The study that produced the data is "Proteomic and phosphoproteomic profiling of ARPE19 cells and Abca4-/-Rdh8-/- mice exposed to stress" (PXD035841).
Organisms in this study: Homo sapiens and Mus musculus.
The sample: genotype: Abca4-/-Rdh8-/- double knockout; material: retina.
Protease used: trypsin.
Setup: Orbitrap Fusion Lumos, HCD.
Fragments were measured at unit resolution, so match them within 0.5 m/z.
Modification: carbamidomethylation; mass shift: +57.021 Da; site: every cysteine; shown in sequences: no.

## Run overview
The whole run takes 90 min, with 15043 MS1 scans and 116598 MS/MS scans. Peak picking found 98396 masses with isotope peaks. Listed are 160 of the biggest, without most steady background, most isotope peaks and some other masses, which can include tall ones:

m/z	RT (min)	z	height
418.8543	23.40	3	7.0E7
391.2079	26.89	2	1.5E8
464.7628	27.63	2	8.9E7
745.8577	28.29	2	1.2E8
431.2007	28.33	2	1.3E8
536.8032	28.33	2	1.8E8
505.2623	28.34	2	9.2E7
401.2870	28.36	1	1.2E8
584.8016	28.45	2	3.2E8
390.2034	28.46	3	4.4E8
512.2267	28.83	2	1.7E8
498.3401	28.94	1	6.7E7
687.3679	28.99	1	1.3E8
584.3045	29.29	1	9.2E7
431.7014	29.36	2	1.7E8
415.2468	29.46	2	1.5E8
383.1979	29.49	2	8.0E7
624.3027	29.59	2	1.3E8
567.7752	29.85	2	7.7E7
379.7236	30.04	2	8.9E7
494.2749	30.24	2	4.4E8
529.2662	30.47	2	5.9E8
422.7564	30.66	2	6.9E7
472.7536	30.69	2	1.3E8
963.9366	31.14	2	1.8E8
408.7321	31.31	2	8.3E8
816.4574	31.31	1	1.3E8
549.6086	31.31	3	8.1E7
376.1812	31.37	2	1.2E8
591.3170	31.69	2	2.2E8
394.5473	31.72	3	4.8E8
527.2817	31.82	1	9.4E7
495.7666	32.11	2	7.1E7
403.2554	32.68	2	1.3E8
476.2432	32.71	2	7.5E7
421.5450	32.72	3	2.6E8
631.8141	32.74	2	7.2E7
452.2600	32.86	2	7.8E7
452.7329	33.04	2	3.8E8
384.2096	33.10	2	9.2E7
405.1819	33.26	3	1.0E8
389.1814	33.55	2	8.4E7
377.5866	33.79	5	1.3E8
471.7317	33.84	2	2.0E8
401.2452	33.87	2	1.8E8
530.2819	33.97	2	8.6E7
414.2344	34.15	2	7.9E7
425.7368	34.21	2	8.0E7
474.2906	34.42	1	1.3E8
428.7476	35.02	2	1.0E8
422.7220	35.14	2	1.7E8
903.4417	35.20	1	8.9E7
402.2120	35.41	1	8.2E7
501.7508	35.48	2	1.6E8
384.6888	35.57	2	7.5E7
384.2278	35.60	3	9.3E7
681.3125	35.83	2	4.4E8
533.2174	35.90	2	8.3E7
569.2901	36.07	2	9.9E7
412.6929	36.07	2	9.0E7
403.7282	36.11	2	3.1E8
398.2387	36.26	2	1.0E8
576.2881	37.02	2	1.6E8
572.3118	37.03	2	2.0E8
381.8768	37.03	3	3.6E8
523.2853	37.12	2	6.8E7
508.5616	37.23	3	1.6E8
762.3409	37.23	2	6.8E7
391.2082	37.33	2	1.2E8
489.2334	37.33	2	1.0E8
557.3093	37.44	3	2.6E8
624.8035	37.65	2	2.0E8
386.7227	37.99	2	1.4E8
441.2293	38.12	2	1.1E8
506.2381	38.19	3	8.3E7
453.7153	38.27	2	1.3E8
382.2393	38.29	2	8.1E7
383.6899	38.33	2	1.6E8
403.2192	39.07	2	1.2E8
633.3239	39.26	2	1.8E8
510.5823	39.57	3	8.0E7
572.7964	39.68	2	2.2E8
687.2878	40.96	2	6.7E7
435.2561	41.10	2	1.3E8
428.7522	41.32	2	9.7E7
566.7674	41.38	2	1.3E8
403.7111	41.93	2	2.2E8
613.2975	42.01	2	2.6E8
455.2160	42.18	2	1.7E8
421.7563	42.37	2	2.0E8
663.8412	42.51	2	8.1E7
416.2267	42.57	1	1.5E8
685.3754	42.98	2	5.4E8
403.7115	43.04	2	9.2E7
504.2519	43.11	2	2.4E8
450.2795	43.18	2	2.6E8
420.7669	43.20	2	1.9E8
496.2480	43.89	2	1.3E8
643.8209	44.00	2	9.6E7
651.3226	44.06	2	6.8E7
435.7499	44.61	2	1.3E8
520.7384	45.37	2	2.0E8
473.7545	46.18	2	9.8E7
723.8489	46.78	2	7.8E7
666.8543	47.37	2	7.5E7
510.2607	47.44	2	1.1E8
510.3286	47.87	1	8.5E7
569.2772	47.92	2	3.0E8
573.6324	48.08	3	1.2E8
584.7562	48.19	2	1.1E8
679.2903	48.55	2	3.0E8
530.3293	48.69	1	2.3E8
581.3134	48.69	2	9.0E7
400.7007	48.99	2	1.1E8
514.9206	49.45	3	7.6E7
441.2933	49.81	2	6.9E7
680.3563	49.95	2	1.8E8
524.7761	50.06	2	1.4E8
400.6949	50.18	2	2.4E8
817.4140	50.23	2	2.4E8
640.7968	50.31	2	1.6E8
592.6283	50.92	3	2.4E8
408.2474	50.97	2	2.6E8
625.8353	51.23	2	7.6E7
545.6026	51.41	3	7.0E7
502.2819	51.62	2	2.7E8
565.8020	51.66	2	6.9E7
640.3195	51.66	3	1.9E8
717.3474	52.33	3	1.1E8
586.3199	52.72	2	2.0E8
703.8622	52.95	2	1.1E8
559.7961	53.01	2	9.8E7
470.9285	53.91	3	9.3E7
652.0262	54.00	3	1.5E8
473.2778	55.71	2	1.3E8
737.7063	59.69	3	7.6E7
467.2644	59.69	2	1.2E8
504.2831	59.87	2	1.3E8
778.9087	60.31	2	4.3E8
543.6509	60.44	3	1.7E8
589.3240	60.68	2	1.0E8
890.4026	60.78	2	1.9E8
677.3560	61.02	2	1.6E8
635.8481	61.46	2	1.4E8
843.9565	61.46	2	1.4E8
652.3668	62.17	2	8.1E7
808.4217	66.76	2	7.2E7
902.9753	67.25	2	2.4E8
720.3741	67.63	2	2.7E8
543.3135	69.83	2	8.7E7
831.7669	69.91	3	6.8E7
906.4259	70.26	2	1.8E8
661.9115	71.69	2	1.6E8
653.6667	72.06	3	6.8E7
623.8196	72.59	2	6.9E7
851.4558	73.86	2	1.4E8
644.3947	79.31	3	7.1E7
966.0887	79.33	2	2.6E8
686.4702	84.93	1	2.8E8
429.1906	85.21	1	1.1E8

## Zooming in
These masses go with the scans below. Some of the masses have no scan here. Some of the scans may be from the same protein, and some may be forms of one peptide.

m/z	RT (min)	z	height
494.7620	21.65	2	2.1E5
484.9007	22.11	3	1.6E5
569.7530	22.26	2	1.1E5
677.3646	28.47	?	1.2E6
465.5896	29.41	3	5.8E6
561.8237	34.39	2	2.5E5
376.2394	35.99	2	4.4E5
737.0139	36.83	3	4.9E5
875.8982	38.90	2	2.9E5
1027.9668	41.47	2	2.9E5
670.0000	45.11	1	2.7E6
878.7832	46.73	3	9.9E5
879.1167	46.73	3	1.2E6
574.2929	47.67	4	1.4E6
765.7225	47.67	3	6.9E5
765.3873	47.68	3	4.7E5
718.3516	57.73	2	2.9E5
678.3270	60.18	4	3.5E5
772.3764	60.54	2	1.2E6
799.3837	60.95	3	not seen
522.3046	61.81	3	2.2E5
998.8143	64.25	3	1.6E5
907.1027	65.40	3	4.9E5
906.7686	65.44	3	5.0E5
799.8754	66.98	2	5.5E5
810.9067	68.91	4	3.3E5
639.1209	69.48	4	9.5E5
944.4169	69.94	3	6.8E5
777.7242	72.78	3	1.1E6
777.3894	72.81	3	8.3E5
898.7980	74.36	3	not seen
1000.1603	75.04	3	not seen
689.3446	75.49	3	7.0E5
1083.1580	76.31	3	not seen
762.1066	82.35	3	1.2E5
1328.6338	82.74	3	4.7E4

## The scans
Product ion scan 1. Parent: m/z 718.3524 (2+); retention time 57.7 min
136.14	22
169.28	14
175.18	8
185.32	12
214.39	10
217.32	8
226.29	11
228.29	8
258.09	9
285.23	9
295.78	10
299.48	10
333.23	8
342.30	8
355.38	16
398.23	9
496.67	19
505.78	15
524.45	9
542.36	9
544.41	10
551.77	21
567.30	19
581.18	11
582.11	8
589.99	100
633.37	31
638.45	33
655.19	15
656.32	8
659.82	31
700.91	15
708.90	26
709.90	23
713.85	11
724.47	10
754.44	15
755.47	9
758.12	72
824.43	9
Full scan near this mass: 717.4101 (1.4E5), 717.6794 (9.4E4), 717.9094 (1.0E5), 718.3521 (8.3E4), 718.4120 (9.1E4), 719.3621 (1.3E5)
Top hit: GLSPQEWAAYTGR (very high)
Matched peaks:
136.14	22	Imm-Y
169.28	14	?
175.18	8	y1
185.32	12	?
214.39	10	y2-H2O
217.32	8	?
226.29	11	?
228.29	8	?
258.09	9	b3
285.23	9	?
295.78	10	?
299.48	10	?
333.23	8	y3
342.30	8	?
355.38	16	b4
398.23	9	?
496.67	19	?
505.78	15	?
524.45	9	?
542.36	9	?
544.41	10	?
551.77	21	?
567.30	19	y5
581.18	11	?
582.11	8	?
589.99	100	y10++
633.37	31	y11++
638.45	33	y6
655.19	15	?
656.32	8	?
659.82	31	?
700.91	15	?
708.90	26	?
709.90	23	?
713.85	11	?
724.47	10	?
754.44	15	?
755.47	9	?
758.12	72	?
824.43	9	y7

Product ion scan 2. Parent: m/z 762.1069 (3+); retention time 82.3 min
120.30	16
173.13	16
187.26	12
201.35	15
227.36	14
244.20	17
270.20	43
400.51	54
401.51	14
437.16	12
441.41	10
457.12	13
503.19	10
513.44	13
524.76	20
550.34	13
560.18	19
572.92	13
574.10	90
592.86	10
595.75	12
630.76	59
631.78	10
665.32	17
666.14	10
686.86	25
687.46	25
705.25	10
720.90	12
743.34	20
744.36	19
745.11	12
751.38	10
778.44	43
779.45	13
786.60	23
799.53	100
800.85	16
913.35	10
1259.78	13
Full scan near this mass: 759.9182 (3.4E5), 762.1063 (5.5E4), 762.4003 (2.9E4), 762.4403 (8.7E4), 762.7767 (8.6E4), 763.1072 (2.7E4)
Top hit: HVSILDLPGDVLIIPQATLGGR (very high)
Matched peaks:
120.30	16	?
173.13	16	?
187.26	12	?
201.35	15	?
227.36	14	?
244.20	17	?
270.20	43	?
400.51	54	y8++
401.51	14	?
437.16	12	b4
441.41	10	?
457.12	13	?
503.19	10	y5
513.44	13	y10++
524.76	20	b10++
550.34	13	b5
560.18	19	?
572.92	13	?
574.10	90	b11++ or y6
592.86	10	?
595.75	12	?
630.76	59	b12++
631.78	10	?
665.32	17	b6
666.14	10	?
686.86	25	b13++
687.46	25	?
705.25	10	y14++
720.90	12	?
743.34	20	b14++
744.36	19	?
745.11	12	?
751.38	10	?
778.44	43	b7
779.45	13	b7 isotope
786.60	23	?
799.53	100	y8
800.85	16	?
913.35	10	?
1259.78	13	b12

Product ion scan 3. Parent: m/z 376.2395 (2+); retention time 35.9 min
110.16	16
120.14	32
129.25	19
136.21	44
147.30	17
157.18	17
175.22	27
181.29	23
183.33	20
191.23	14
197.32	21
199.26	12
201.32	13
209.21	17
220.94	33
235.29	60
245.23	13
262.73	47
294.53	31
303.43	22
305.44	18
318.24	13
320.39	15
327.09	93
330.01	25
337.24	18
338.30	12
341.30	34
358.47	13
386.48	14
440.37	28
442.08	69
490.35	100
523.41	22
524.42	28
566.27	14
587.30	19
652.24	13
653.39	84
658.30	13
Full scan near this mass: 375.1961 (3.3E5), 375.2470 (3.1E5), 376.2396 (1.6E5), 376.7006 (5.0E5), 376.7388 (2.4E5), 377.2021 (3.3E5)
Top hit: VPITPPK (high)
Matched peaks:
110.16	16	?
120.14	32	?
129.25	19	y1-H2O
136.21	44	?
147.30	17	y1
157.18	17	?
175.22	27	?
181.29	23	?
183.33	20	?
191.23	14	?
197.32	21	b2
199.26	12	?
201.32	13	?
209.21	17	?
220.94	33	?
235.29	60	?
245.23	13	?
262.73	47	?
294.53	31	?
303.43	22	?
305.44	18	?
318.24	13	?
320.39	15	?
327.09	93	y6++
330.01	25	?
337.24	18	?
338.30	12	?
341.30	34	y3
358.47	13	?
386.48	14	?
440.37	28	?
442.08	69	y4
490.35	100	b5-H2O
523.41	22	?
524.42	28	?
566.27	14	?
587.30	19	?
652.24	13	?
653.39	84	?
658.30	13	?

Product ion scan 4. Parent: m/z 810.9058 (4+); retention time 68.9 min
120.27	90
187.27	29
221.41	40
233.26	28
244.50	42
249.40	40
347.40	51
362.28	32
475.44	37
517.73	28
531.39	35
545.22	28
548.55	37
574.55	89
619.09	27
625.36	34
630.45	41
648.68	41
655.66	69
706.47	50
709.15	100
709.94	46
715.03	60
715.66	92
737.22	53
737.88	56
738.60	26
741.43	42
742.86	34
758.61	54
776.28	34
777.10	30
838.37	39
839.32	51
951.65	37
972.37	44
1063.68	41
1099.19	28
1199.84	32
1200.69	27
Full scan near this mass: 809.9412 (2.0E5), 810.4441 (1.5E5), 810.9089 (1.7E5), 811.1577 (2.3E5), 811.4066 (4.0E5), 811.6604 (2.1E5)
Top hit: SRQELEQHSVDTASTSDAVTFITYVQSLK (very high)
Matched peaks:
120.27	90	Imm-F
187.27	29	?
221.41	40	?
233.26	28	?
244.50	42	?
249.40	40	?
347.40	51	y3
362.28	32	?
475.44	37	y4
517.73	28	b14-H2O+++
531.39	35	?
545.22	28	?
548.55	37	b9++
574.55	89	y5
619.09	27	b17-H2O+++ or b17-NH3+++
625.36	34	?
630.45	41	?
648.68	41	b18+++
655.66	69	b11++
706.47	50	?
709.15	100	?
709.94	46	?
715.03	60	?
715.66	92	?
737.22	53	?
737.88	56	?
738.60	26	?
741.43	42	b13++
742.86	34	?
758.61	54	?
776.28	34	?
777.10	30	?
838.37	39	y7
839.32	51	?
951.65	37	y8
972.37	44	b18++
1063.68	41	?
1099.19	28	?
1199.84	32	y10
1200.69	27	y10 isotope

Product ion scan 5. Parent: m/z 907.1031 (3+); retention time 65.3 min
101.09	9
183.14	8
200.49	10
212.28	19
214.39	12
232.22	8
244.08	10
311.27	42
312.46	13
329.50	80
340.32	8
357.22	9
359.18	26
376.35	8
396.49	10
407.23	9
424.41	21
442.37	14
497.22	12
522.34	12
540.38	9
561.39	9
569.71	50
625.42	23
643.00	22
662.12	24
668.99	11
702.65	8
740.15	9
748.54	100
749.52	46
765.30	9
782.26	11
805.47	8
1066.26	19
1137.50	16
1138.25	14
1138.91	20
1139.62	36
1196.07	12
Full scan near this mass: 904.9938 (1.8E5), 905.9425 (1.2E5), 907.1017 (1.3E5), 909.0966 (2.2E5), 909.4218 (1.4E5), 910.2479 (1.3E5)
Top hit: EAQIFDYNEIPNFPQSTVQGHAGR with an M+1 precursor (low); EAQIFDYNEIPN[+0.9840]FPQSTVQGHAGR (very low); EAQIFDYNEIPNFPQ[+0.9840]STVQGHAGR (very low); EAQIFDYN[+0.9840]EIPNFPQSTVQGHAGR (very low)
Matched peaks, assuming the first:
101.09	9	?
183.14	8	b2-H2O
200.49	10	?
212.28	19	?
214.39	12	?
232.22	8	y2
244.08	10	?
311.27	42	b3-H2O
312.46	13	?
329.50	80	b3
340.32	8	?
357.22	9	?
359.18	26	?
376.35	8	?
396.49	10	?
407.23	9	?
424.41	21	b4-H2O
442.37	14	b4
497.22	12	y5
522.34	12	?
540.38	9	?
561.39	9	a5
569.71	50	y11++
625.42	23	y6
643.00	22	y12++
662.12	24	?
668.99	11	?
702.65	8	?
740.15	9	?
748.54	100	y14++
749.52	46	?
765.30	9	?
782.26	11	?
805.47	8	?
1066.26	19	?
1137.50	16	y11
1138.25	14	?
1138.91	20	?
1139.62	36	?
1196.07	12	y21++

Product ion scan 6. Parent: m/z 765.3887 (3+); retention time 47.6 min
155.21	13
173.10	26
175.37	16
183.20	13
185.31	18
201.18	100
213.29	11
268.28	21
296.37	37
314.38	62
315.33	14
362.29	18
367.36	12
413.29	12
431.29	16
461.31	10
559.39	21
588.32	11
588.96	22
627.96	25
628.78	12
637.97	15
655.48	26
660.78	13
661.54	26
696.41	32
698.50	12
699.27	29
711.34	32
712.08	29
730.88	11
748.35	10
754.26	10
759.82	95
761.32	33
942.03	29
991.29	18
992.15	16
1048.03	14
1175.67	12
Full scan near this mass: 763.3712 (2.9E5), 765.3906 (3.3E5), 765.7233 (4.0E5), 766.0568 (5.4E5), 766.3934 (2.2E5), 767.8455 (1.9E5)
Top hit: EAIVNSCVFVHQTLHQANAR (very high)
Matched peaks:
155.21	13	?
173.10	26	a2
175.37	16	?
183.20	13	b2-H2O
185.31	18	?
201.18	100	b2
213.29	11	?
268.28	21	?
296.37	37	?
314.38	62	b3
315.33	14	?
362.29	18	?
367.36	12	?
413.29	12	b4
431.29	16	y4
461.31	10	?
559.39	21	y5
588.32	11	y10++
588.96	22	?
627.96	25	?
628.78	12	?
637.97	15	y11++
655.48	26	?
660.78	13	?
661.54	26	?
696.41	32	y6
698.50	12	?
699.27	29	?
711.34	32	y12++
712.08	29	?
730.88	11	?
748.35	10	?
754.26	10	?
759.82	95	p-H2O+++
761.32	33	y13++
942.03	29	?
991.29	18	y17++
992.15	16	?
1048.03	14	y18++
1175.67	12	y10

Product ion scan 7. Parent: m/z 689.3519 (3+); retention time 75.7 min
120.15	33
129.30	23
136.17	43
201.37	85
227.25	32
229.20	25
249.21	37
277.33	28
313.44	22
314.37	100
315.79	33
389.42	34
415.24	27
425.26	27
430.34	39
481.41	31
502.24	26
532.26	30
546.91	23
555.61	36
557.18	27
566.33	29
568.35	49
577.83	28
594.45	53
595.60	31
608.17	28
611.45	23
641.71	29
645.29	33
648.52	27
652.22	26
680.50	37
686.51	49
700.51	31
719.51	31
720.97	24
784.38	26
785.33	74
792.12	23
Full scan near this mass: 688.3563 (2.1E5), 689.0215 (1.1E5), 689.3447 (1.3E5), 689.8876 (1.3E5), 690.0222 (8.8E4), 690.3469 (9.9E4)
Top hit: SLLLAGAAEYDN[+0.9840]FFQHLR (low); SLLLAGAAEYDNFFQHLR with an M+1 precursor (very low); SLLLAGAAEYDNFFQ[+0.9840]HLR (very low)
Matched peaks, assuming the first:
120.15	33	Imm-F
129.30	23	?
136.17	43	Imm-Y
201.37	85	b2
227.25	32	?
229.20	25	?
249.21	37	?
277.33	28	y4++
313.44	22	?
314.37	100	b3
315.79	33	?
389.42	34	?
415.24	27	?
425.26	27	y3
430.34	39	?
481.41	31	?
502.24	26	?
532.26	30	?
546.91	23	?
555.61	36	b6
557.18	27	?
566.33	29	?
568.35	49	?
577.83	28	?
594.45	53	?
595.60	31	?
608.17	28	?
611.45	23	?
641.71	29	?
645.29	33	?
648.52	27	?
652.22	26	?
680.50	37	?
686.51	49	?
700.51	31	y5
719.51	31	?
720.97	24	y11++
784.38	26	?
785.33	74	y13++
792.12	23	?

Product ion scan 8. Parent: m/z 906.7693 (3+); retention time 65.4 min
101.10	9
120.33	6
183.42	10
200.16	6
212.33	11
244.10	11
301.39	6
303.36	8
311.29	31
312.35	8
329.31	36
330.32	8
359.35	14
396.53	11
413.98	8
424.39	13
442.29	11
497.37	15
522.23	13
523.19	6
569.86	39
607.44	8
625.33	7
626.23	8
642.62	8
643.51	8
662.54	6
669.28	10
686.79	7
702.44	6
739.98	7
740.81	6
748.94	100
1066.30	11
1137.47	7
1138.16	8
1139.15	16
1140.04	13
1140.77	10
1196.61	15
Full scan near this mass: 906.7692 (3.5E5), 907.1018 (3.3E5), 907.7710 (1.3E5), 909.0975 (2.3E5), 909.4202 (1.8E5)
Top hit: EAQIFDYNEIPNFPQSTVQGHAGR (high)
Matched peaks:
101.10	9	b2++
120.33	6	Imm-F
183.42	10	?
200.16	6	?
212.33	11	?
244.10	11	?
301.39	6	a3
303.36	8	y3
311.29	31	b3-H2O
312.35	8	?
329.31	36	b3
330.32	8	?
359.35	14	?
396.53	11	?
413.98	8	?
424.39	13	b4-H2O
442.29	11	b4
497.37	15	y5
522.23	13	?
523.19	6	?
569.86	39	?
607.44	8	y6-H2O
625.33	7	y6
626.23	8	?
642.62	8	?
643.51	8	?
662.54	6	?
669.28	10	?
686.79	7	?
702.44	6	?
739.98	7	?
740.81	6	?
748.94	100	?
1066.30	11	?
1137.47	7	y11
1138.16	8	?
1139.15	16	y20++
1140.04	13	?
1140.77	10	?
1196.61	15	?

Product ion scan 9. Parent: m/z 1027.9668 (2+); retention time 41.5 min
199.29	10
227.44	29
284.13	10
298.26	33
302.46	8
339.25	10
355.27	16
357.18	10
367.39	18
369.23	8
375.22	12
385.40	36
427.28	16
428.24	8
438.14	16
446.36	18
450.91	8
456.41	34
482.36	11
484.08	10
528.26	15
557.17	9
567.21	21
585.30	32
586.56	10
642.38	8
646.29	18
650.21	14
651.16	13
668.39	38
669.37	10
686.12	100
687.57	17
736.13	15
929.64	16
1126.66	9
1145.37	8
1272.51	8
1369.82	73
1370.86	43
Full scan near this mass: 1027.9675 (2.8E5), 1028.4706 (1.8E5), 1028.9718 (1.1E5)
Top hit: TGPEAETPGASGAPGEAEAAER (high)
Matched peaks:
199.29	10	?
227.44	29	?
284.13	10	?
298.26	33	?
302.46	8	?
339.25	10	?
355.27	16	?
357.18	10	a4 or y3-H2O
367.39	18	b4-H2O
369.23	8	?
375.22	12	y3
385.40	36	b4
427.28	16	?
428.24	8	?
438.14	16	b5-H2O
446.36	18	y4
450.91	8	?
456.41	34	b5
482.36	11	?
484.08	10	?
528.26	15	?
557.17	9	?
567.21	21	b6-H2O
585.30	32	b6
586.56	10	?
642.38	8	?
646.29	18	y6
650.21	14	?
651.16	13	?
668.39	38	b7-H2O
669.37	10	b7-H2O isotope
686.12	100	?
687.57	17	?
736.13	15	y16++
929.64	16	y9
1126.66	9	b13
1145.37	8	?
1272.51	8	y14
1369.82	73	y15
1370.86	43	y15 isotope

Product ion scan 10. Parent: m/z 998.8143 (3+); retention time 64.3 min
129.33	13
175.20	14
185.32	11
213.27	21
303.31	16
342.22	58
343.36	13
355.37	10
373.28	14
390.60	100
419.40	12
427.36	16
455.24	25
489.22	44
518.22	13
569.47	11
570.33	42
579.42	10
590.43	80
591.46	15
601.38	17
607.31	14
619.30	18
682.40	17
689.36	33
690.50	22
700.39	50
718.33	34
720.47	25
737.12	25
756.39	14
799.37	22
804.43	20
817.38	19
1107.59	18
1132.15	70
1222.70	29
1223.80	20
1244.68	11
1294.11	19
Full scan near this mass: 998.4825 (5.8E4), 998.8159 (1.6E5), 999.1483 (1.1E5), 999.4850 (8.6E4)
Top hit: KLDSYLNSPLPDEIDADSSEDVTVSQR with an M+1 precursor (moderate); KLDSYLN[+0.9840]SPLPDEIDADSSEDVTVSQR (very low)
Either deamidation, or the instrument picked a heavier isotope.
Matched peaks, assuming the first:
129.33	13	?
175.20	14	y1
185.32	11	?
213.27	21	?
303.31	16	y2
342.22	58	?
343.36	13	?
355.37	10	?
373.28	14	y3-NH3
390.60	100	y3
419.40	12	?
427.36	16	b4-NH3
455.24	25	?
489.22	44	y4
518.22	13	?
569.47	11	?
570.33	42	?
579.42	10	a5
590.43	80	y5
591.46	15	y5 isotope
601.38	17	?
607.31	14	b5
619.30	18	?
682.40	17	?
689.36	33	y6
690.50	22	?
700.39	50	?
718.33	34	?
720.47	25	b6
737.12	25	b13++
756.39	14	?
799.37	22	?
804.43	20	y7
817.38	19	?
1107.59	18	y10
1132.15	70	?
1222.70	29	y11
1223.80	20	y11 isotope
1244.68	11	?
1294.11	19	?

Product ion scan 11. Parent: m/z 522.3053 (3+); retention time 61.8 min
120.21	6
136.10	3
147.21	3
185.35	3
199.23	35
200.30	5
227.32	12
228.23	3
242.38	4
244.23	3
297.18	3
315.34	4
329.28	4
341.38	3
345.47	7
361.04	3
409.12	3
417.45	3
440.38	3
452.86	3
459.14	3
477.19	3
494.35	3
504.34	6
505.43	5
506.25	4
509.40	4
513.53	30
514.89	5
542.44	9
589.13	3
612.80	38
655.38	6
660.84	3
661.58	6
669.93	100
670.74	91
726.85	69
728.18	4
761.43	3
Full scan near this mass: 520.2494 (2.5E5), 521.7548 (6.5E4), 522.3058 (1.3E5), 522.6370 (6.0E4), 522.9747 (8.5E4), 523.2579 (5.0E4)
Top hit: unassigned

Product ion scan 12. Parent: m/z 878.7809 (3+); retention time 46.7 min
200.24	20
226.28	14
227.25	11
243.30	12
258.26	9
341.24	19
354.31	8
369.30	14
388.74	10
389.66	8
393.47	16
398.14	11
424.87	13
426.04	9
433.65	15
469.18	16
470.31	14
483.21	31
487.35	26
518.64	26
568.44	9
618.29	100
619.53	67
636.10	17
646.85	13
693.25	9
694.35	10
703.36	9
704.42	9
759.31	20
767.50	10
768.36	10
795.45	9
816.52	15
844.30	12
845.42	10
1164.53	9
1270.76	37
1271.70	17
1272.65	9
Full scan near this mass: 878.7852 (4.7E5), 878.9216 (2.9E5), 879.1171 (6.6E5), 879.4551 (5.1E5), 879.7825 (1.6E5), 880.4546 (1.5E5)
Top hit: VLRPQVTAVAQQNQGEAPEPQDMK (very high)
Matched peaks:
200.24	20	?
226.28	14	?
227.25	11	?
243.30	12	?
258.26	9	?
341.24	19	a3
354.31	8	?
369.30	14	b3
388.74	10	?
389.66	8	?
393.47	16	?
398.14	11	b7++
424.87	13	?
426.04	9	?
433.65	15	b8++
469.18	16	?
470.31	14	?
483.21	31	b9++
487.35	26	?
518.64	26	b10++
568.44	9	?
618.29	100	y5
619.53	67	?
636.10	17	?
646.85	13	b12++
693.25	9	?
694.35	10	b13-H2O++
703.36	9	b13++
704.42	9	?
759.31	20	?
767.50	10	b14++
768.36	10	?
795.45	9	?
816.52	15	?
844.30	12	y7
845.42	10	?
1164.53	9	?
1270.76	37	?
1271.70	17	?
1272.65	9	?

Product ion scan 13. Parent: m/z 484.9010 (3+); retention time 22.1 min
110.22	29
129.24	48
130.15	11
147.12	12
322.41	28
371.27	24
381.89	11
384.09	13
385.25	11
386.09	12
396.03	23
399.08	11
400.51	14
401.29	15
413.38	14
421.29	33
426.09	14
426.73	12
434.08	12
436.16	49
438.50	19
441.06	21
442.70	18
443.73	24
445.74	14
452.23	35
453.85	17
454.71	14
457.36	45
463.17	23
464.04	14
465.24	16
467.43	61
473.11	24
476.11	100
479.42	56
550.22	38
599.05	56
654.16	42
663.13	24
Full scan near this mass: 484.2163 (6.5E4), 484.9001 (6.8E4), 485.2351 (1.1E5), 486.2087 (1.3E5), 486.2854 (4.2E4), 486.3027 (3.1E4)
Top hit: KQHVCHIEGCGK (very high)
Matched peaks:
110.22	29	Imm-H
129.24	48	b2++ or y1-H2O
130.15	11	?
147.12	12	y1
322.41	28	?
371.27	24	?
381.89	11	?
384.09	13	?
385.25	11	?
386.09	12	?
396.03	23	b6++
399.08	11	?
400.51	14	?
401.29	15	?
413.38	14	?
421.29	33	y4
426.09	14	?
426.73	12	?
434.08	12	?
436.16	49	?
438.50	19	?
441.06	21	?
442.70	18	?
443.73	24	?
445.74	14	?
452.23	35	b7++
453.85	17	?
454.71	14	?
457.36	45	?
463.17	23	?
464.04	14	?
465.24	16	?
467.43	61	?
473.11	24	?
476.11	100	?
479.42	56	?
550.22	38	y5
599.05	56	y10++
654.16	42	b11++
663.13	24	y11++ or y6

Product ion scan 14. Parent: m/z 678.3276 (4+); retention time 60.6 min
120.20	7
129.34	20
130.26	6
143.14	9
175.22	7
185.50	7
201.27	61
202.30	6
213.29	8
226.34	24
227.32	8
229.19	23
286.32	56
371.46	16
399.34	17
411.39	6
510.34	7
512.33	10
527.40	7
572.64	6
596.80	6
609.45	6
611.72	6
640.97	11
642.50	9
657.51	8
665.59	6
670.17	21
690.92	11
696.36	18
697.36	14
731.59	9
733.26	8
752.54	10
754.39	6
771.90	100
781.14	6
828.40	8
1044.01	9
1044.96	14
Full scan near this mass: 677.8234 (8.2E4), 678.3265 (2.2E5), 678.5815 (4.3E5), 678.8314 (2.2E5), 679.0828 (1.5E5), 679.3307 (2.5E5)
Top hit: DLGIPKPFGPQVEEECCLETHVR (very high)
Matched peaks:
120.20	7	Imm-F
129.34	20	?
130.26	6	?
143.14	9	?
175.22	7	y1
185.50	7	?
201.27	61	a2
202.30	6	?
213.29	8	?
226.34	24	?
227.32	8	?
229.19	23	b2
286.32	56	b3
371.46	16	?
399.34	17	b4
411.39	6	y3
510.34	7	?
512.33	10	y4
527.40	7	?
572.64	6	?
596.80	6	?
609.45	6	?
611.72	6	?
640.97	11	?
642.50	9	?
657.51	8	?
665.59	6	?
670.17	21	?
690.92	11	?
696.36	18	y17+++
697.36	14	?
731.59	9	y11++
733.26	8	?
752.54	10	?
754.39	6	?
771.90	100	?
781.14	6	y12++
828.40	8	y21+++
1044.01	9	y17++
1044.96	14	?

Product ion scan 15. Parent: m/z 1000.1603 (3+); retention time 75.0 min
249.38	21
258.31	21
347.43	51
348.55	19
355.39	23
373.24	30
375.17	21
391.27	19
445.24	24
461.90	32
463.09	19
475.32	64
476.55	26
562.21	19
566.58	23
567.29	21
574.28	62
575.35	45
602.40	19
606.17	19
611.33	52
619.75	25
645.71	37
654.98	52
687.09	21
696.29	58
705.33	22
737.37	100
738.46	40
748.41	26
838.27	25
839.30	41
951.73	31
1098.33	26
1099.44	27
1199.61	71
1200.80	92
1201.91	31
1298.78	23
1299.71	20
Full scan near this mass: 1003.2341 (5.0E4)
Top hit: QELEQHSVDTASTSDAVTFITYVQSLK with an M+1 precursor (high)
Matched peaks:
249.38	21	?
258.31	21	b2
347.43	51	y3
348.55	19	?
355.39	23	?
373.24	30	?
375.17	21	?
391.27	19	?
445.24	24	?
461.90	32	?
463.09	19	?
475.32	64	y4
476.55	26	?
562.21	19	?
566.58	23	?
567.29	21	?
574.28	62	y5
575.35	45	?
602.40	19	?
606.17	19	?
611.33	52	?
619.75	25	b11++
645.71	37	?
654.98	52	?
687.09	21	?
696.29	58	?
705.33	22	?
737.37	100	y6
738.46	40	y6 isotope
748.41	26	b14-H2O++ or b6-NH3
838.27	25	y7
839.30	41	?
951.73	31	y8
1098.33	26	y9
1099.44	27	?
1199.61	71	y10
1200.80	92	?
1201.91	31	?
1298.78	23	y11
1299.71	20	y11 isotope

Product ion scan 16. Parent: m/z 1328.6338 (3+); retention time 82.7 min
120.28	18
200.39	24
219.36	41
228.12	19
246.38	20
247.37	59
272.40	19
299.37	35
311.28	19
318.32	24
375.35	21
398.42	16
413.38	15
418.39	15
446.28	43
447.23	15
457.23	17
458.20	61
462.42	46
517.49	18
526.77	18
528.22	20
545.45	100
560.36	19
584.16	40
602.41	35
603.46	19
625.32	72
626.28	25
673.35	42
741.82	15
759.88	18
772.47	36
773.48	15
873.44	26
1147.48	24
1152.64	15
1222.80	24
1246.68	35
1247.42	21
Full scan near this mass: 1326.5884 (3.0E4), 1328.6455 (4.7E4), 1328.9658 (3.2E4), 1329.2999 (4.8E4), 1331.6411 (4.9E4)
Top hit: FVAQVGPEIEQFSIENSTDNPDLWFLHDQSSSAFK with an M+1 precursor (low)
Matched peaks:
120.28	18	Imm-F
200.39	24	?
219.36	41	a2
228.12	19	?
246.38	20	?
247.37	59	b2
272.40	19	?
299.37	35	?
311.28	19	?
318.32	24	b3
375.35	21	?
398.42	16	?
413.38	15	?
418.39	15	a4
446.28	43	b4
447.23	15	b4 isotope
457.23	17	?
458.20	61	?
462.42	46	?
517.49	18	a5
526.77	18	?
528.22	20	?
545.45	100	b5
560.36	19	y10++
584.16	40	?
602.41	35	b6
603.46	19	?
625.32	72	?
626.28	25	?
673.35	42	?
741.82	15	?
759.88	18	?
772.47	36	?
773.48	15	?
873.44	26	?
1147.48	24	?
1152.64	15	?
1222.80	24	y32+++
1246.68	35	y33+++
1247.42	21	?

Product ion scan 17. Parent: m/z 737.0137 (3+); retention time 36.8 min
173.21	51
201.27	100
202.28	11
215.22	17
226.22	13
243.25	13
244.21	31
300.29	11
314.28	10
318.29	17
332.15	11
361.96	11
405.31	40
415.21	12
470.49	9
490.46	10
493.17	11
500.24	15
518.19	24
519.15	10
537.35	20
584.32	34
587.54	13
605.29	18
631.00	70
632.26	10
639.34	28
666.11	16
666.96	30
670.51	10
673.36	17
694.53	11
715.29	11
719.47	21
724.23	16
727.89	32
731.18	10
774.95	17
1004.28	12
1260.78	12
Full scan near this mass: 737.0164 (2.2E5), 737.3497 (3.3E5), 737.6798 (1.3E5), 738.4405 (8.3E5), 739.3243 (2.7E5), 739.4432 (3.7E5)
Top hit: AEVDMDTDAPQVSHKPGGEPK with an M+1 precursor (high)
Matched peaks:
173.21	51	a2
201.27	100	b2
202.28	11	?
215.22	17	?
226.22	13	y2-H2O
243.25	13	?
244.21	31	y2
300.29	11	b3
314.28	10	?
318.29	17	?
332.15	11	?
361.96	11	?
405.31	40	?
415.21	12	b4
470.49	9	?
490.46	10	?
493.17	11	?
500.24	15	?
518.19	24	y10++ or a5
519.15	10	?
537.35	20	?
584.32	34	y6
587.54	13	b11++
605.29	18	?
631.00	70	y12++
632.26	10	?
639.34	28	?
666.11	16	?
666.96	30	?
670.51	10	?
673.36	17	?
694.53	11	y7-H2O
715.29	11	?
719.47	21	?
724.23	16	y14++
727.89	32	?
731.18	10	?
774.95	17	?
1004.28	12	?
1260.78	12	y12

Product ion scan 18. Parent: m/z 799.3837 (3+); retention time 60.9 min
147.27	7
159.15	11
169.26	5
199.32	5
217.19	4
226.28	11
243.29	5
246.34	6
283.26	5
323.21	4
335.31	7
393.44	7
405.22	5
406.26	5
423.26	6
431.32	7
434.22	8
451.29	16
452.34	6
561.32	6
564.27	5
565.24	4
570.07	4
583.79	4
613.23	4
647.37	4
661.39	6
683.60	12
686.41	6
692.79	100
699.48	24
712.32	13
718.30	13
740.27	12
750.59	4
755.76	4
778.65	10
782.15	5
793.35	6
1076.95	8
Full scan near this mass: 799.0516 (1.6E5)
Top hit: ENGPALEEGDPGQEHDITLFVK with an M+1 precursor (low); ENGPALEEGDPGQ[+0.9840]EHDITLFVK (low)
Either deamidation, or the instrument picked a heavier isotope.
Matched peaks, assuming the first:
147.27	7	y1
159.15	11	?
169.26	5	?
199.32	5	?
217.19	4	?
226.28	11	b2-H2O
243.29	5	?
246.34	6	y2
283.26	5	b3-H2O
323.21	4	?
335.31	7	?
393.44	7	y3
405.22	5	?
406.26	5	?
423.26	6	?
431.32	7	?
434.22	8	?
451.29	16	b5-H2O
452.34	6	?
561.32	6	?
564.27	5	?
565.24	4	?
570.07	4	?
583.79	4	b12++
613.23	4	?
647.37	4	?
661.39	6	?
683.60	12	y12-H2O++ or a7
686.41	6	?
692.79	100	y12++
699.48	24	y19+++
712.32	13	b14++ or y20-H2O+++
718.30	13	y20+++
740.27	12	?
750.59	4	?
755.76	4	?
778.65	10	y14++
782.15	5	?
793.35	6	p-H2O+++
1076.95	8	y20++

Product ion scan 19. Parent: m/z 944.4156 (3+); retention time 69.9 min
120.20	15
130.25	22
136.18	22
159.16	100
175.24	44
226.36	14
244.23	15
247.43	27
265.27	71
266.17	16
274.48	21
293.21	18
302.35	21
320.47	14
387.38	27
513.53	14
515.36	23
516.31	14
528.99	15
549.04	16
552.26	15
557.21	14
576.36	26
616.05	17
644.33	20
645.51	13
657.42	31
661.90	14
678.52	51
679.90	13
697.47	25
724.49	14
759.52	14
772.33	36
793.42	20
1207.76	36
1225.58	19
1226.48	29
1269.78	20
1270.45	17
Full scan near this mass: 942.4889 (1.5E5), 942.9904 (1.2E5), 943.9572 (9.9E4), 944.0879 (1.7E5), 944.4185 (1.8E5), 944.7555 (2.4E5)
Top hit: EYWDYESHVVEWGNQDDYQLVR with an M+1 precursor (high)
Matched peaks:
120.20	15	?
130.25	22	?
136.18	22	Imm-Y
159.16	100	Imm-W
175.24	44	y1
226.36	14	?
244.23	15	?
247.43	27	?
265.27	71	a2
266.17	16	?
274.48	21	?
293.21	18	b2
302.35	21	?
320.47	14	?
387.38	27	y3
513.53	14	?
515.36	23	y4
516.31	14	?
528.99	15	?
549.04	16	?
552.26	15	?
557.21	14	?
576.36	26	?
616.05	17	?
644.33	20	?
645.51	13	?
657.42	31	?
661.90	14	?
678.52	51	y5
679.90	13	?
697.47	25	y11++
724.49	14	?
759.52	14	?
772.33	36	?
793.42	20	y6
1207.76	36	y10
1225.58	19	?
1226.48	29	?
1269.78	20	y20++
1270.45	17	?

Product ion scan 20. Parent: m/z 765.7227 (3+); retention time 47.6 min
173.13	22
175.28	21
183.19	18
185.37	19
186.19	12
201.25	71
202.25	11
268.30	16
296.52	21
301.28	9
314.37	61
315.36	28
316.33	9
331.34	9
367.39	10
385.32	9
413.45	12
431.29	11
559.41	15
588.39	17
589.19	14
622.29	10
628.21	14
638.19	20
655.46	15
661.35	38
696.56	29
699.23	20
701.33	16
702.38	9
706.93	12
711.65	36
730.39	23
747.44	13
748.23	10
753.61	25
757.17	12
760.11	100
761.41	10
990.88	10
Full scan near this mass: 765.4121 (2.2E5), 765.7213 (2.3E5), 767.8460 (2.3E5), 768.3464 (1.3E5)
Top hit: EAIVNSCVFVHQTLHQANAR with an M+1 precursor (high)
Matched peaks:
173.13	22	?
175.28	21	y1
183.19	18	b2-H2O
185.37	19	?
186.19	12	?
201.25	71	b2
202.25	11	?
268.30	16	?
296.52	21	?
301.28	9	?
314.37	61	b3
315.36	28	?
316.33	9	?
331.34	9	?
367.39	10	?
385.32	9	?
413.45	12	b4 or y4-H2O
431.29	11	y4
559.41	15	y5
588.39	17	y10++
589.19	14	?
622.29	10	?
628.21	14	?
638.19	20	y11++
655.46	15	?
661.35	38	y17+++
696.56	29	y6
699.23	20	?
701.33	16	?
702.38	9	?
706.93	12	?
711.65	36	y12++
730.39	23	?
747.44	13	?
748.23	10	?
753.61	25	?
757.17	12	?
760.11	100	?
761.41	10	?
990.88	10	?

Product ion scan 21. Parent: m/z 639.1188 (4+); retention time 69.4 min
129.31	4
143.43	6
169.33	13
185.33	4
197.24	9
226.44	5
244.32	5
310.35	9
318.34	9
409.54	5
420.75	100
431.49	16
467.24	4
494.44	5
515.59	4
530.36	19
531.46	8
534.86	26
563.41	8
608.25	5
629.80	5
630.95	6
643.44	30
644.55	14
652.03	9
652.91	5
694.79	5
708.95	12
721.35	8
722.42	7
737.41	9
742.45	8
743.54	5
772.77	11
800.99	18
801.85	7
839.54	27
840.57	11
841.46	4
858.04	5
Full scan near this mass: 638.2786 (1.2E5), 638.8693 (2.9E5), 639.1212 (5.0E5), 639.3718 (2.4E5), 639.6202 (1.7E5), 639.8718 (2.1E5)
Top hit: NELHNLLDKPQLQGIPVLVLGNK with an M+1 precursor (moderate); NELHNLLDKPQ[+0.9840]LQGIPVLVLGNK (very low)
Either deamidation, or the instrument picked a heavier isotope.
Matched peaks, assuming the first:
129.31	4	?
143.43	6	?
169.33	13	?
185.33	4	?
197.24	9	?
226.44	5	?
244.32	5	?
310.35	9	?
318.34	9	y3
409.54	5	?
420.75	100	y8++
431.49	16	?
467.24	4	?
494.44	5	?
515.59	4	?
530.36	19	y5
531.46	8	y5 isotope
534.86	26	?
563.41	8	?
608.25	5	b5
629.80	5	?
630.95	6	?
643.44	30	y6
644.55	14	y6 isotope
652.03	9	b11++
652.91	5	?
694.79	5	?
708.95	12	?
721.35	8	b6
722.42	7	?
737.41	9	?
742.45	8	y7
743.54	5	y7 isotope
772.77	11	b13++
800.99	18	b14++
801.85	7	?
839.54	27	y8
840.57	11	y8 isotope
841.46	4	?
858.04	5	?

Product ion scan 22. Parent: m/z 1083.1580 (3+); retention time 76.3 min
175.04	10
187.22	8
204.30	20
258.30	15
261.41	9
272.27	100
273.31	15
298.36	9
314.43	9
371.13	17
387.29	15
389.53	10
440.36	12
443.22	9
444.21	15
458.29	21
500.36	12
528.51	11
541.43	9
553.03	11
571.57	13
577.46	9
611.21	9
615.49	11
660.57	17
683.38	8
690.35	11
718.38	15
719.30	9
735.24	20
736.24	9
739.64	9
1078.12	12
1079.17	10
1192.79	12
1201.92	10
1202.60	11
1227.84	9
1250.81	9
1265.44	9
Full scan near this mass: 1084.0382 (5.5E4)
Top hit: QENQEN[+0.9840]VGVSGLEQLGCEFQLPEGSEDPR with an M+1 precursor (very low); QENQENVGVSGLEQLGCEFQLPEGSEDPR with an M+2 precursor (very low); QEN[+0.9840]QENVGVSGLEQLGCEFQLPEGSEDPR with an M+1 precursor (very low); QENQENVGVSGLEQLGCEFQ[+0.9840]LPEGSEDPR with an M+1 precursor (very low)
Either deamidation, or the instrument picked a heavier isotope.
Matched peaks, assuming the first:
175.04	10	y1
187.22	8	?
204.30	20	?
258.30	15	b2
261.41	9	?
272.27	100	y2
273.31	15	?
298.36	9	?
314.43	9	?
371.13	17	?
387.29	15	y3
389.53	10	?
440.36	12	?
443.22	9	?
444.21	15	?
458.29	21	?
500.36	12	b4
528.51	11	?
541.43	9	?
553.03	11	?
571.57	13	?
577.46	9	?
611.21	9	b5-H2O
615.49	11	?
660.57	17	y6
683.38	8	?
690.35	11	?
718.38	15	?
719.30	9	?
735.24	20	?
736.24	9	?
739.64	9	?
1078.12	12	?
1079.17	10	?
1192.79	12	?
1201.92	10	?
1202.60	11	y22++
1227.84	9	?
1250.81	9	?
1265.44	9	?

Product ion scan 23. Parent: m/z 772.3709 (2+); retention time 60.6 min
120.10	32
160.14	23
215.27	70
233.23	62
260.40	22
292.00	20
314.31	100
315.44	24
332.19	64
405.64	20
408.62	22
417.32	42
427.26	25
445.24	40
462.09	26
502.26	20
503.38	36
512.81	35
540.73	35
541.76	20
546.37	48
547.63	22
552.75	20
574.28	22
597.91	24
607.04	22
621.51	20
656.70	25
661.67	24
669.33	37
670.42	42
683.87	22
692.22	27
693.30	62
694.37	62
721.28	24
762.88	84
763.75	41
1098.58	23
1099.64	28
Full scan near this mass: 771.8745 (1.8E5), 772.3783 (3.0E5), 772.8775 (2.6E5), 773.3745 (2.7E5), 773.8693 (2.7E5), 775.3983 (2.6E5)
Top hit: none found

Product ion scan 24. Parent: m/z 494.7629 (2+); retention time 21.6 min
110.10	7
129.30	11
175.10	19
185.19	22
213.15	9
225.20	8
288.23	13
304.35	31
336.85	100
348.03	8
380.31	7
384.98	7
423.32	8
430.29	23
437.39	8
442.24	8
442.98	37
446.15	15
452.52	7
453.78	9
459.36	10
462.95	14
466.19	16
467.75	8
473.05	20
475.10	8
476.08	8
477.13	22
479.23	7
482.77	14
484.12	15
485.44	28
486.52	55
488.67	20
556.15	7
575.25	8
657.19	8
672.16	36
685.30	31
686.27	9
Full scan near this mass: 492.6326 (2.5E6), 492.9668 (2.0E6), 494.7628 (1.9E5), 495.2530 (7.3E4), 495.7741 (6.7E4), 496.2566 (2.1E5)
Top hit: RVQTAEER (high)
Matched peaks:
110.10	7	?
129.30	11	a1
175.10	19	y1
185.19	22	?
213.15	9	?
225.20	8	?
288.23	13	?
304.35	31	y2
336.85	100	?
348.03	8	?
380.31	7	?
384.98	7	?
423.32	8	?
430.29	23	?
437.39	8	?
442.24	8	?
442.98	37	?
446.15	15	?
452.52	7	?
453.78	9	?
459.36	10	?
462.95	14	?
466.19	16	?
467.75	8	?
473.05	20	?
475.10	8	?
476.08	8	?
477.13	22	?
479.23	7	?
482.77	14	?
484.12	15	?
485.44	28	b4
486.52	55	?
488.67	20	?
556.15	7	b5
575.25	8	?
657.19	8	?
672.16	36	?
685.30	31	b6
686.27	9	b6 isotope

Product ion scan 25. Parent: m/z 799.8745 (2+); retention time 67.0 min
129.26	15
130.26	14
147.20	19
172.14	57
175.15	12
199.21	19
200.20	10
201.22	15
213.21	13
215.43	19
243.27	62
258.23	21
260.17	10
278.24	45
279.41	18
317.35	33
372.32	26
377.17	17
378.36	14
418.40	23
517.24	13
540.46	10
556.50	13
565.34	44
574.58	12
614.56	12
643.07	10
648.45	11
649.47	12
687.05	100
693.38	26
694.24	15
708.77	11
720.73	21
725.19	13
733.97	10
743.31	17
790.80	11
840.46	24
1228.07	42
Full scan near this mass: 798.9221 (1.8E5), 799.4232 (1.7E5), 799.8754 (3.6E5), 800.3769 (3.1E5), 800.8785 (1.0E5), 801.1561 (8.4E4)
Top hit: [+43.0058]-AGAESDGQFQFTGIK (high)
Matched peaks:
129.26	15	y1-H2O
130.26	14	?
147.20	19	y1
172.14	57	b2
175.15	12	?
199.21	19	?
200.20	10	?
201.22	15	?
213.21	13	?
215.43	19	?
243.27	62	b3
258.23	21	?
260.17	10	y2
278.24	45	?
279.41	18	?
317.35	33	y3
372.32	26	b4
377.17	17	?
378.36	14	?
418.40	23	y4
517.24	13	?
540.46	10	?
556.50	13	b6-H2O
565.34	44	y5
574.58	12	?
614.56	12	y11++
643.07	10	?
648.45	11	?
649.47	12	?
687.05	100	?
693.38	26	y6
694.24	15	y6 isotope
708.77	11	?
720.73	21	?
725.19	13	?
733.97	10	?
743.31	17	y14++
790.80	11	p-H2O++
840.46	24	y7
1228.07	42	y11

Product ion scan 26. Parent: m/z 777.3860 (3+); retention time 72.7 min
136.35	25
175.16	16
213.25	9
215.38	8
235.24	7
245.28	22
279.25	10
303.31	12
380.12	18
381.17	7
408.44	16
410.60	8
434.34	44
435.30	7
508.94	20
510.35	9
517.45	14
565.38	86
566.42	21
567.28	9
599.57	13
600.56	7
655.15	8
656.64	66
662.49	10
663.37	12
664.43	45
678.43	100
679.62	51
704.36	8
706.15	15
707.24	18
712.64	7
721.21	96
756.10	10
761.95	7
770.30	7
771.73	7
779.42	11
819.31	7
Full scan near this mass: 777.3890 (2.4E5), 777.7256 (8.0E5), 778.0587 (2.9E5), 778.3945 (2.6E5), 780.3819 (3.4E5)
Top hit: IPIHNEDITYDELVLMMQR (very high)
Matched peaks:
136.35	25	?
175.16	16	y1
213.25	9	?
215.38	8	?
235.24	7	?
245.28	22	?
279.25	10	?
303.31	12	y2
380.12	18	?
381.17	7	?
408.44	16	?
410.60	8	b7++
434.34	44	y3
435.30	7	y3 isotope
508.94	20	?
510.35	9	y8++
517.45	14	b9++
565.38	86	y4
566.42	21	y4 isotope
567.28	9	?
599.57	13	?
600.56	7	?
655.15	8	?
656.64	66	b11++
662.49	10	?
663.37	12	?
664.43	45	?
678.43	100	y5
679.62	51	y5 isotope
704.36	8	b6
706.15	15	?
707.24	18	?
712.64	7	?
721.21	96	b12++
756.10	10	?
761.95	7	?
770.30	7	?
771.73	7	p-H2O+++
779.42	11	?
819.31	7	?

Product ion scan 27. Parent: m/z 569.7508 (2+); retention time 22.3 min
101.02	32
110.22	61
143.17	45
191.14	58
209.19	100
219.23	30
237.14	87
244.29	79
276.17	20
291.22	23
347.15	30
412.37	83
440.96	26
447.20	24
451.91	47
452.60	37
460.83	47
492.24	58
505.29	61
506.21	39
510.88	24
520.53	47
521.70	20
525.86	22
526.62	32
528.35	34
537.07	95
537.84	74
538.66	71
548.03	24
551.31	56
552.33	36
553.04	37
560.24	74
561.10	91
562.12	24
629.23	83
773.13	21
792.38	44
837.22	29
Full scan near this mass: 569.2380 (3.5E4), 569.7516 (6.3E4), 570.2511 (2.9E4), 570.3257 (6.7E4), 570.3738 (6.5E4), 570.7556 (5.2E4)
Top hit: SMQYHSNSGK (very high)
Matched peaks:
101.02	32	?
110.22	61	Imm-H
143.17	45	?
191.14	58	a2
209.19	100	?
219.23	30	b2
237.14	87	?
244.29	79	?
276.17	20	?
291.22	23	y3
347.15	30	b3
412.37	83	?
440.96	26	?
447.20	24	?
451.91	47	?
452.60	37	?
460.83	47	y8++
492.24	58	y5
505.29	61	?
506.21	39	?
510.88	24	?
520.53	47	?
521.70	20	?
525.86	22	?
526.62	32	?
528.35	34	?
537.07	95	?
537.84	74	?
538.66	71	?
548.03	24	?
551.31	56	?
552.33	36	?
553.04	37	?
560.24	74	?
561.10	91	p-H2O++
562.12	24	?
629.23	83	y6
773.13	21	?
792.38	44	y7
837.22	29	?

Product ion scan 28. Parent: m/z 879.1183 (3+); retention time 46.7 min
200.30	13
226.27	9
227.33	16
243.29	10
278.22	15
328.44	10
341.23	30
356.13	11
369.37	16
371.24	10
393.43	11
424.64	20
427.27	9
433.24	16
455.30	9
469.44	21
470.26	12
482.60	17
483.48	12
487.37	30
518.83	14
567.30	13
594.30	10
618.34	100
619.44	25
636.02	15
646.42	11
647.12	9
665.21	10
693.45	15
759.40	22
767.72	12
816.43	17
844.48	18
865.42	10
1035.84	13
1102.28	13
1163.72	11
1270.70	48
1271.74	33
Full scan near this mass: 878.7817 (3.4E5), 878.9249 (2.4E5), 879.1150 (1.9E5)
Top hit: VLRPQVTAVAQQNQGEAPEPQDMK with an M+1 precursor (high)
Matched peaks:
200.30	13	?
226.27	9	?
227.33	16	?
243.29	10	?
278.22	15	y2
328.44	10	?
341.23	30	?
356.13	11	?
369.37	16	b3
371.24	10	?
393.43	11	?
424.64	20	?
427.27	9	?
433.24	16	b8++
455.30	9	?
469.44	21	?
470.26	12	?
482.60	17	?
483.48	12	?
487.37	30	?
518.83	14	?
567.30	13	?
594.30	10	b5
618.34	100	y5
619.44	25	y5 isotope
636.02	15	?
646.42	11	b12++
647.12	9	?
665.21	10	?
693.45	15	b6
759.40	22	?
767.72	12	b14++
816.43	17	?
844.48	18	y7
865.42	10	?
1035.84	13	b10
1102.28	13	?
1163.72	11	b11
1270.70	48	?
1271.74	33	?

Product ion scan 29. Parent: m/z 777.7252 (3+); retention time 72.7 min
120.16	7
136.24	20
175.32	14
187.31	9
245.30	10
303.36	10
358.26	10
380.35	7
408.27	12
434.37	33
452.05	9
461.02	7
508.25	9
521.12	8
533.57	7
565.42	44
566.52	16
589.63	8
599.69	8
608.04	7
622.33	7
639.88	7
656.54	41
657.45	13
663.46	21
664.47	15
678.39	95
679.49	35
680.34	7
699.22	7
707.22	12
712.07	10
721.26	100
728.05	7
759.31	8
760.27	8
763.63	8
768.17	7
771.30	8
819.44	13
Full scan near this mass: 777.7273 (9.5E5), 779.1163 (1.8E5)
Top hit: IPIHNEDITYDELVLMMQR with an M+1 precursor (high)
Matched peaks:
120.16	7	?
136.24	20	Imm-Y
175.32	14	y1
187.31	9	?
245.30	10	?
303.36	10	y2
358.26	10	?
380.35	7	?
408.27	12	?
434.37	33	y3
452.05	9	?
461.02	7	?
508.25	9	?
521.12	8	?
533.57	7	?
565.42	44	y4
566.52	16	y4 isotope
589.63	8	?
599.69	8	?
608.04	7	?
622.33	7	?
639.88	7	?
656.54	41	b11++
657.45	13	?
663.46	21	?
664.47	15	?
678.39	95	y5
679.49	35	y5 isotope
680.34	7	?
699.22	7	?
707.22	12	?
712.07	10	b12-H2O++
721.26	100	b12++
728.05	7	?
759.31	8	?
760.27	8	?
763.63	8	?
768.17	7	?
771.30	8	?
819.44	13	b7

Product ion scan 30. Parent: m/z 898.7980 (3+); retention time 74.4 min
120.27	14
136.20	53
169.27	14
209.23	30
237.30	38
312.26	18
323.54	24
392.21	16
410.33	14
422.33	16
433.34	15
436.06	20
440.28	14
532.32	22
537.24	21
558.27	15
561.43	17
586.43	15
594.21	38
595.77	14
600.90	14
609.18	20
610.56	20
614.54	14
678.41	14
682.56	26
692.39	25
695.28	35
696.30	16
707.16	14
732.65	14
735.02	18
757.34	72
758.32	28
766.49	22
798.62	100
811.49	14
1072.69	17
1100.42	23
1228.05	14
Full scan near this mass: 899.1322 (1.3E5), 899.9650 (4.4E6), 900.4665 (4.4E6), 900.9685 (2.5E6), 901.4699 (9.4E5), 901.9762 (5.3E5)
Top hit: HVPVVYVDYPGPASLTQIYGTFNR with an M+1 precursor (moderate); HVPVVYVDYPGPASLTQ[+0.9840]IYGTFNR (very low)
Either deamidation, or the instrument picked a heavier isotope.
Matched peaks, assuming the first:
120.27	14	Imm-F
136.20	53	Imm-Y
169.27	14	?
209.23	30	a2
237.30	38	b2
312.26	18	?
323.54	24	?
392.21	16	?
410.33	14	?
422.33	16	?
433.34	15	b4
436.06	20	y3
440.28	14	?
532.32	22	b5
537.24	21	y4
558.27	15	?
561.43	17	?
586.43	15	?
594.21	38	y5
595.77	14	?
600.90	14	?
609.18	20	?
610.56	20	?
614.54	14	?
678.41	14	?
682.56	26	?
692.39	25	?
695.28	35	b6
696.30	16	b6 isotope
707.16	14	?
732.65	14	?
735.02	18	?
757.34	72	y6
758.32	28	y6 isotope
766.49	22	a7
798.62	100	?
811.49	14	y15++
1072.69	17	b9 or y19-H2O++
1100.42	23	?
1228.05	14	?

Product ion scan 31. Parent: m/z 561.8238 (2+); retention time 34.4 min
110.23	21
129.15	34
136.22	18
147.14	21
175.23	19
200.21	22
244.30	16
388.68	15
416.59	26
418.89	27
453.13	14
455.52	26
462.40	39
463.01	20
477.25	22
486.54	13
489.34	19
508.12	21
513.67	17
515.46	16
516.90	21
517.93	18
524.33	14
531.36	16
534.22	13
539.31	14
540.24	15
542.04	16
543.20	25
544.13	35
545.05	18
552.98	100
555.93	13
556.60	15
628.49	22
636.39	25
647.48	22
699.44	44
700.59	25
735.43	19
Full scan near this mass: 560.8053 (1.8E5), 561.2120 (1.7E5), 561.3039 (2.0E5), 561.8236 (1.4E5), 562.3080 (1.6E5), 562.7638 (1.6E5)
Top hit: AQSHALVQLR (very high)
Matched peaks:
110.23	21	Imm-H
129.15	34	?
136.22	18	?
147.14	21	?
175.23	19	y1
200.21	22	b2
244.30	16	?
388.68	15	?
416.59	26	?
418.89	27	?
453.13	14	?
455.52	26	?
462.40	39	y8++
463.01	20	?
477.25	22	b5-H2O
486.54	13	?
489.34	19	?
508.12	21	?
513.67	17	?
515.46	16	y4
516.90	21	?
517.93	18	?
524.33	14	?
531.36	16	?
534.22	13	?
539.31	14	?
540.24	15	?
542.04	16	?
543.20	25	?
544.13	35	?
545.05	18	?
552.98	100	p-H2O++
555.93	13	?
556.60	15	?
628.49	22	y5
636.39	25	?
647.48	22	?
699.44	44	y6
700.59	25	y6 isotope
735.43	19	?

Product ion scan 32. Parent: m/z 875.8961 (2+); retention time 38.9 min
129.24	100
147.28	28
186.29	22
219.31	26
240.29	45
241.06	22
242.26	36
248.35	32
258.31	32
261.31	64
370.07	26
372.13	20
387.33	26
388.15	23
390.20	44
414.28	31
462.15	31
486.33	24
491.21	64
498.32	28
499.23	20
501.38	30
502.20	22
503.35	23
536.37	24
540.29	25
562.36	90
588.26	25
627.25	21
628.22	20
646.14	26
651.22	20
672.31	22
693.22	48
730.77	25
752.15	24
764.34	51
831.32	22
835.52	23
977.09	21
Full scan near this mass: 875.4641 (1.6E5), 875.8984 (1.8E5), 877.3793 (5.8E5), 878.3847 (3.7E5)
Top hit: KEEEEEAAAAMATEGGK (very high)
Matched peaks:
129.24	100	y1-H2O
147.28	28	y1
186.29	22	y2-H2O
219.31	26	?
240.29	45	b2-H2O
241.06	22	?
242.26	36	?
248.35	32	?
258.31	32	b2
261.31	64	y3
370.07	26	b3-NH3
372.13	20	?
387.33	26	b3
388.15	23	?
390.20	44	y4
414.28	31	?
462.15	31	?
486.33	24	?
491.21	64	y5
498.32	28	b4-H2O
499.23	20	?
501.38	30	?
502.20	22	?
503.35	23	?
536.37	24	?
540.29	25	?
562.36	90	y6
588.26	25	?
627.25	21	b5-H2O
628.22	20	?
646.14	26	?
651.22	20	?
672.31	22	?
693.22	48	y7
730.77	25	?
752.15	24	?
764.34	51	y8
831.32	22	?
835.52	23	y9
977.09	21	?

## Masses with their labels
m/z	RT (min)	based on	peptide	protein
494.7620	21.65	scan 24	RVQTAEER	Fto
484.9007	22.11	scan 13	KQHVCHIEGCGK	Sp4
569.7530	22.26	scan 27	SMQYHSNSGK	Dtd2
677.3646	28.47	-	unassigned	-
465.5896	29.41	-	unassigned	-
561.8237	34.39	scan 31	AQSHALVQLR	Gpkow
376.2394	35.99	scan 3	VPITPPK	Bbs2
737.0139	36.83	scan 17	AEVDMDTDAPQVSHKPGGEPK with an M+1 precursor	Dync1h1
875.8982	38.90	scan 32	KEEEEEAAAAMATEGGK	Sp4
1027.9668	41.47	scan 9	TGPEAETPGASGAPGEAEAAER	Clic6
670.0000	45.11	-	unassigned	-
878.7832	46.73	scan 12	VLRPQVTAVAQQNQGEAPEPQDMK	Dync1h1
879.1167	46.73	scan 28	VLRPQVTAVAQQNQGEAPEPQDMK with an M+1 precursor	Dync1h1
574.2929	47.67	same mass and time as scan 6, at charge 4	EAIVNSCVFVHQTLHQANAR	Dync1h1
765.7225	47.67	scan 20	EAIVNSCVFVHQTLHQANAR with an M+1 precursor	Dync1h1
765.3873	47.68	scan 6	EAIVNSCVFVHQTLHQANAR	Dync1h1
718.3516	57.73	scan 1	GLSPQEWAAYTGR	Ankrd33b
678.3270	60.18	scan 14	DLGIPKPFGPQVEEECCLETHVR	Padi2
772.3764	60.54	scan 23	unassigned	-
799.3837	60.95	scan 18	ENGPALEEGDPGQEHDITLFVK with an M+1 precursor (only a guess)	Clic6, if the peptide is right
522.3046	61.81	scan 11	unassigned	-
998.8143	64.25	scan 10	KLDSYLNSPLPDEIDADSSEDVTVSQR with an M+1 precursor (uncertain)	Clic6
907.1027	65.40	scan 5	EAQIFDYNEIPNFPQSTVQGHAGR with an M+1 precursor (modification uncertain)	Pnp
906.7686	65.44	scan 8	EAQIFDYNEIPNFPQSTVQGHAGR	Pnp
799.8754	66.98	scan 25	[+43.0058]-AGAESDGQFQFTGIK	Atp5mk
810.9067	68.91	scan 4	SRQELEQHSVDTASTSDAVTFITYVQSLK	Dync1h1
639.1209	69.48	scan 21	NELHNLLDKPQLQGIPVLVLGNK with an M+1 precursor (uncertain)	Arl8a (or a close relative), if the peptide is right
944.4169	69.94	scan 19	EYWDYESHVVEWGNQDDYQLVR with an M+1 precursor	Csnk2a1 (or a close relative)
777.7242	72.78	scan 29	IPIHNEDITYDELVLMMQR with an M+1 precursor	Tfg
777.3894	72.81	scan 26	IPIHNEDITYDELVLMMQR	Tfg
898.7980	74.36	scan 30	HVPVVYVDYPGPASLTQIYGTFNR with an M+1 precursor (uncertain)	Dync1h1
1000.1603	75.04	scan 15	QELEQHSVDTASTSDAVTFITYVQSLK with an M+1 precursor	Dync1h1
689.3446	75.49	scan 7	SLLLAGAAEYDN[+0.9840]FFQHLR (modification uncertain)	Clasp1
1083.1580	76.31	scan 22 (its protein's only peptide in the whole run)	QENQEN[+0.9840]VGVSGLEQLGCEFQLPEGSEDPR with an M+1 precursor (only a guess)	Gtf3c1, if the peptide is right (rests on one peptide)
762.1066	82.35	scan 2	HVSILDLPGDVLIIPQATLGGR	Dtd2
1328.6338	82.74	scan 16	FVAQVGPEIEQFSIENSTDNPDLWFLHDQSSSAFK with an M+1 precursor (uncertain)	Sugp2, if the peptide is right

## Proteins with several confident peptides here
- Scans 2 and 27: 2 peptides of D-aminoacyl-tRNA deacylase 2 (Dtd2, Q8BHA3). These scans cover residues 77-98 and 103-112 of its 168 residues.
- Scans 4, 6, 12, 15, 17, 20, 28 and 30: 6 peptides of Cytoplasmic dynein 1 heavy chain 1 (Dync1h1, Q9JHU4). These scans cover residues 481-504, 932-952, 1147-1175, 2728-2751 and 3139-3158 of its 4644 residues.
- Scans 9 and 10: 2 peptides of Chloride intracellular channel protein 6 (Clic6, Q8BHB9). These scans cover residues 82-103 and 494-520 of its 596 residues. Scan 18 may belong here too.
- Scans 13 and 32: 2 peptides of Trans-acting transcription factor 4 (Sp4, A0A1Y7VJR5). These scans cover residues 6-22 and 643-654 of its 782 residues.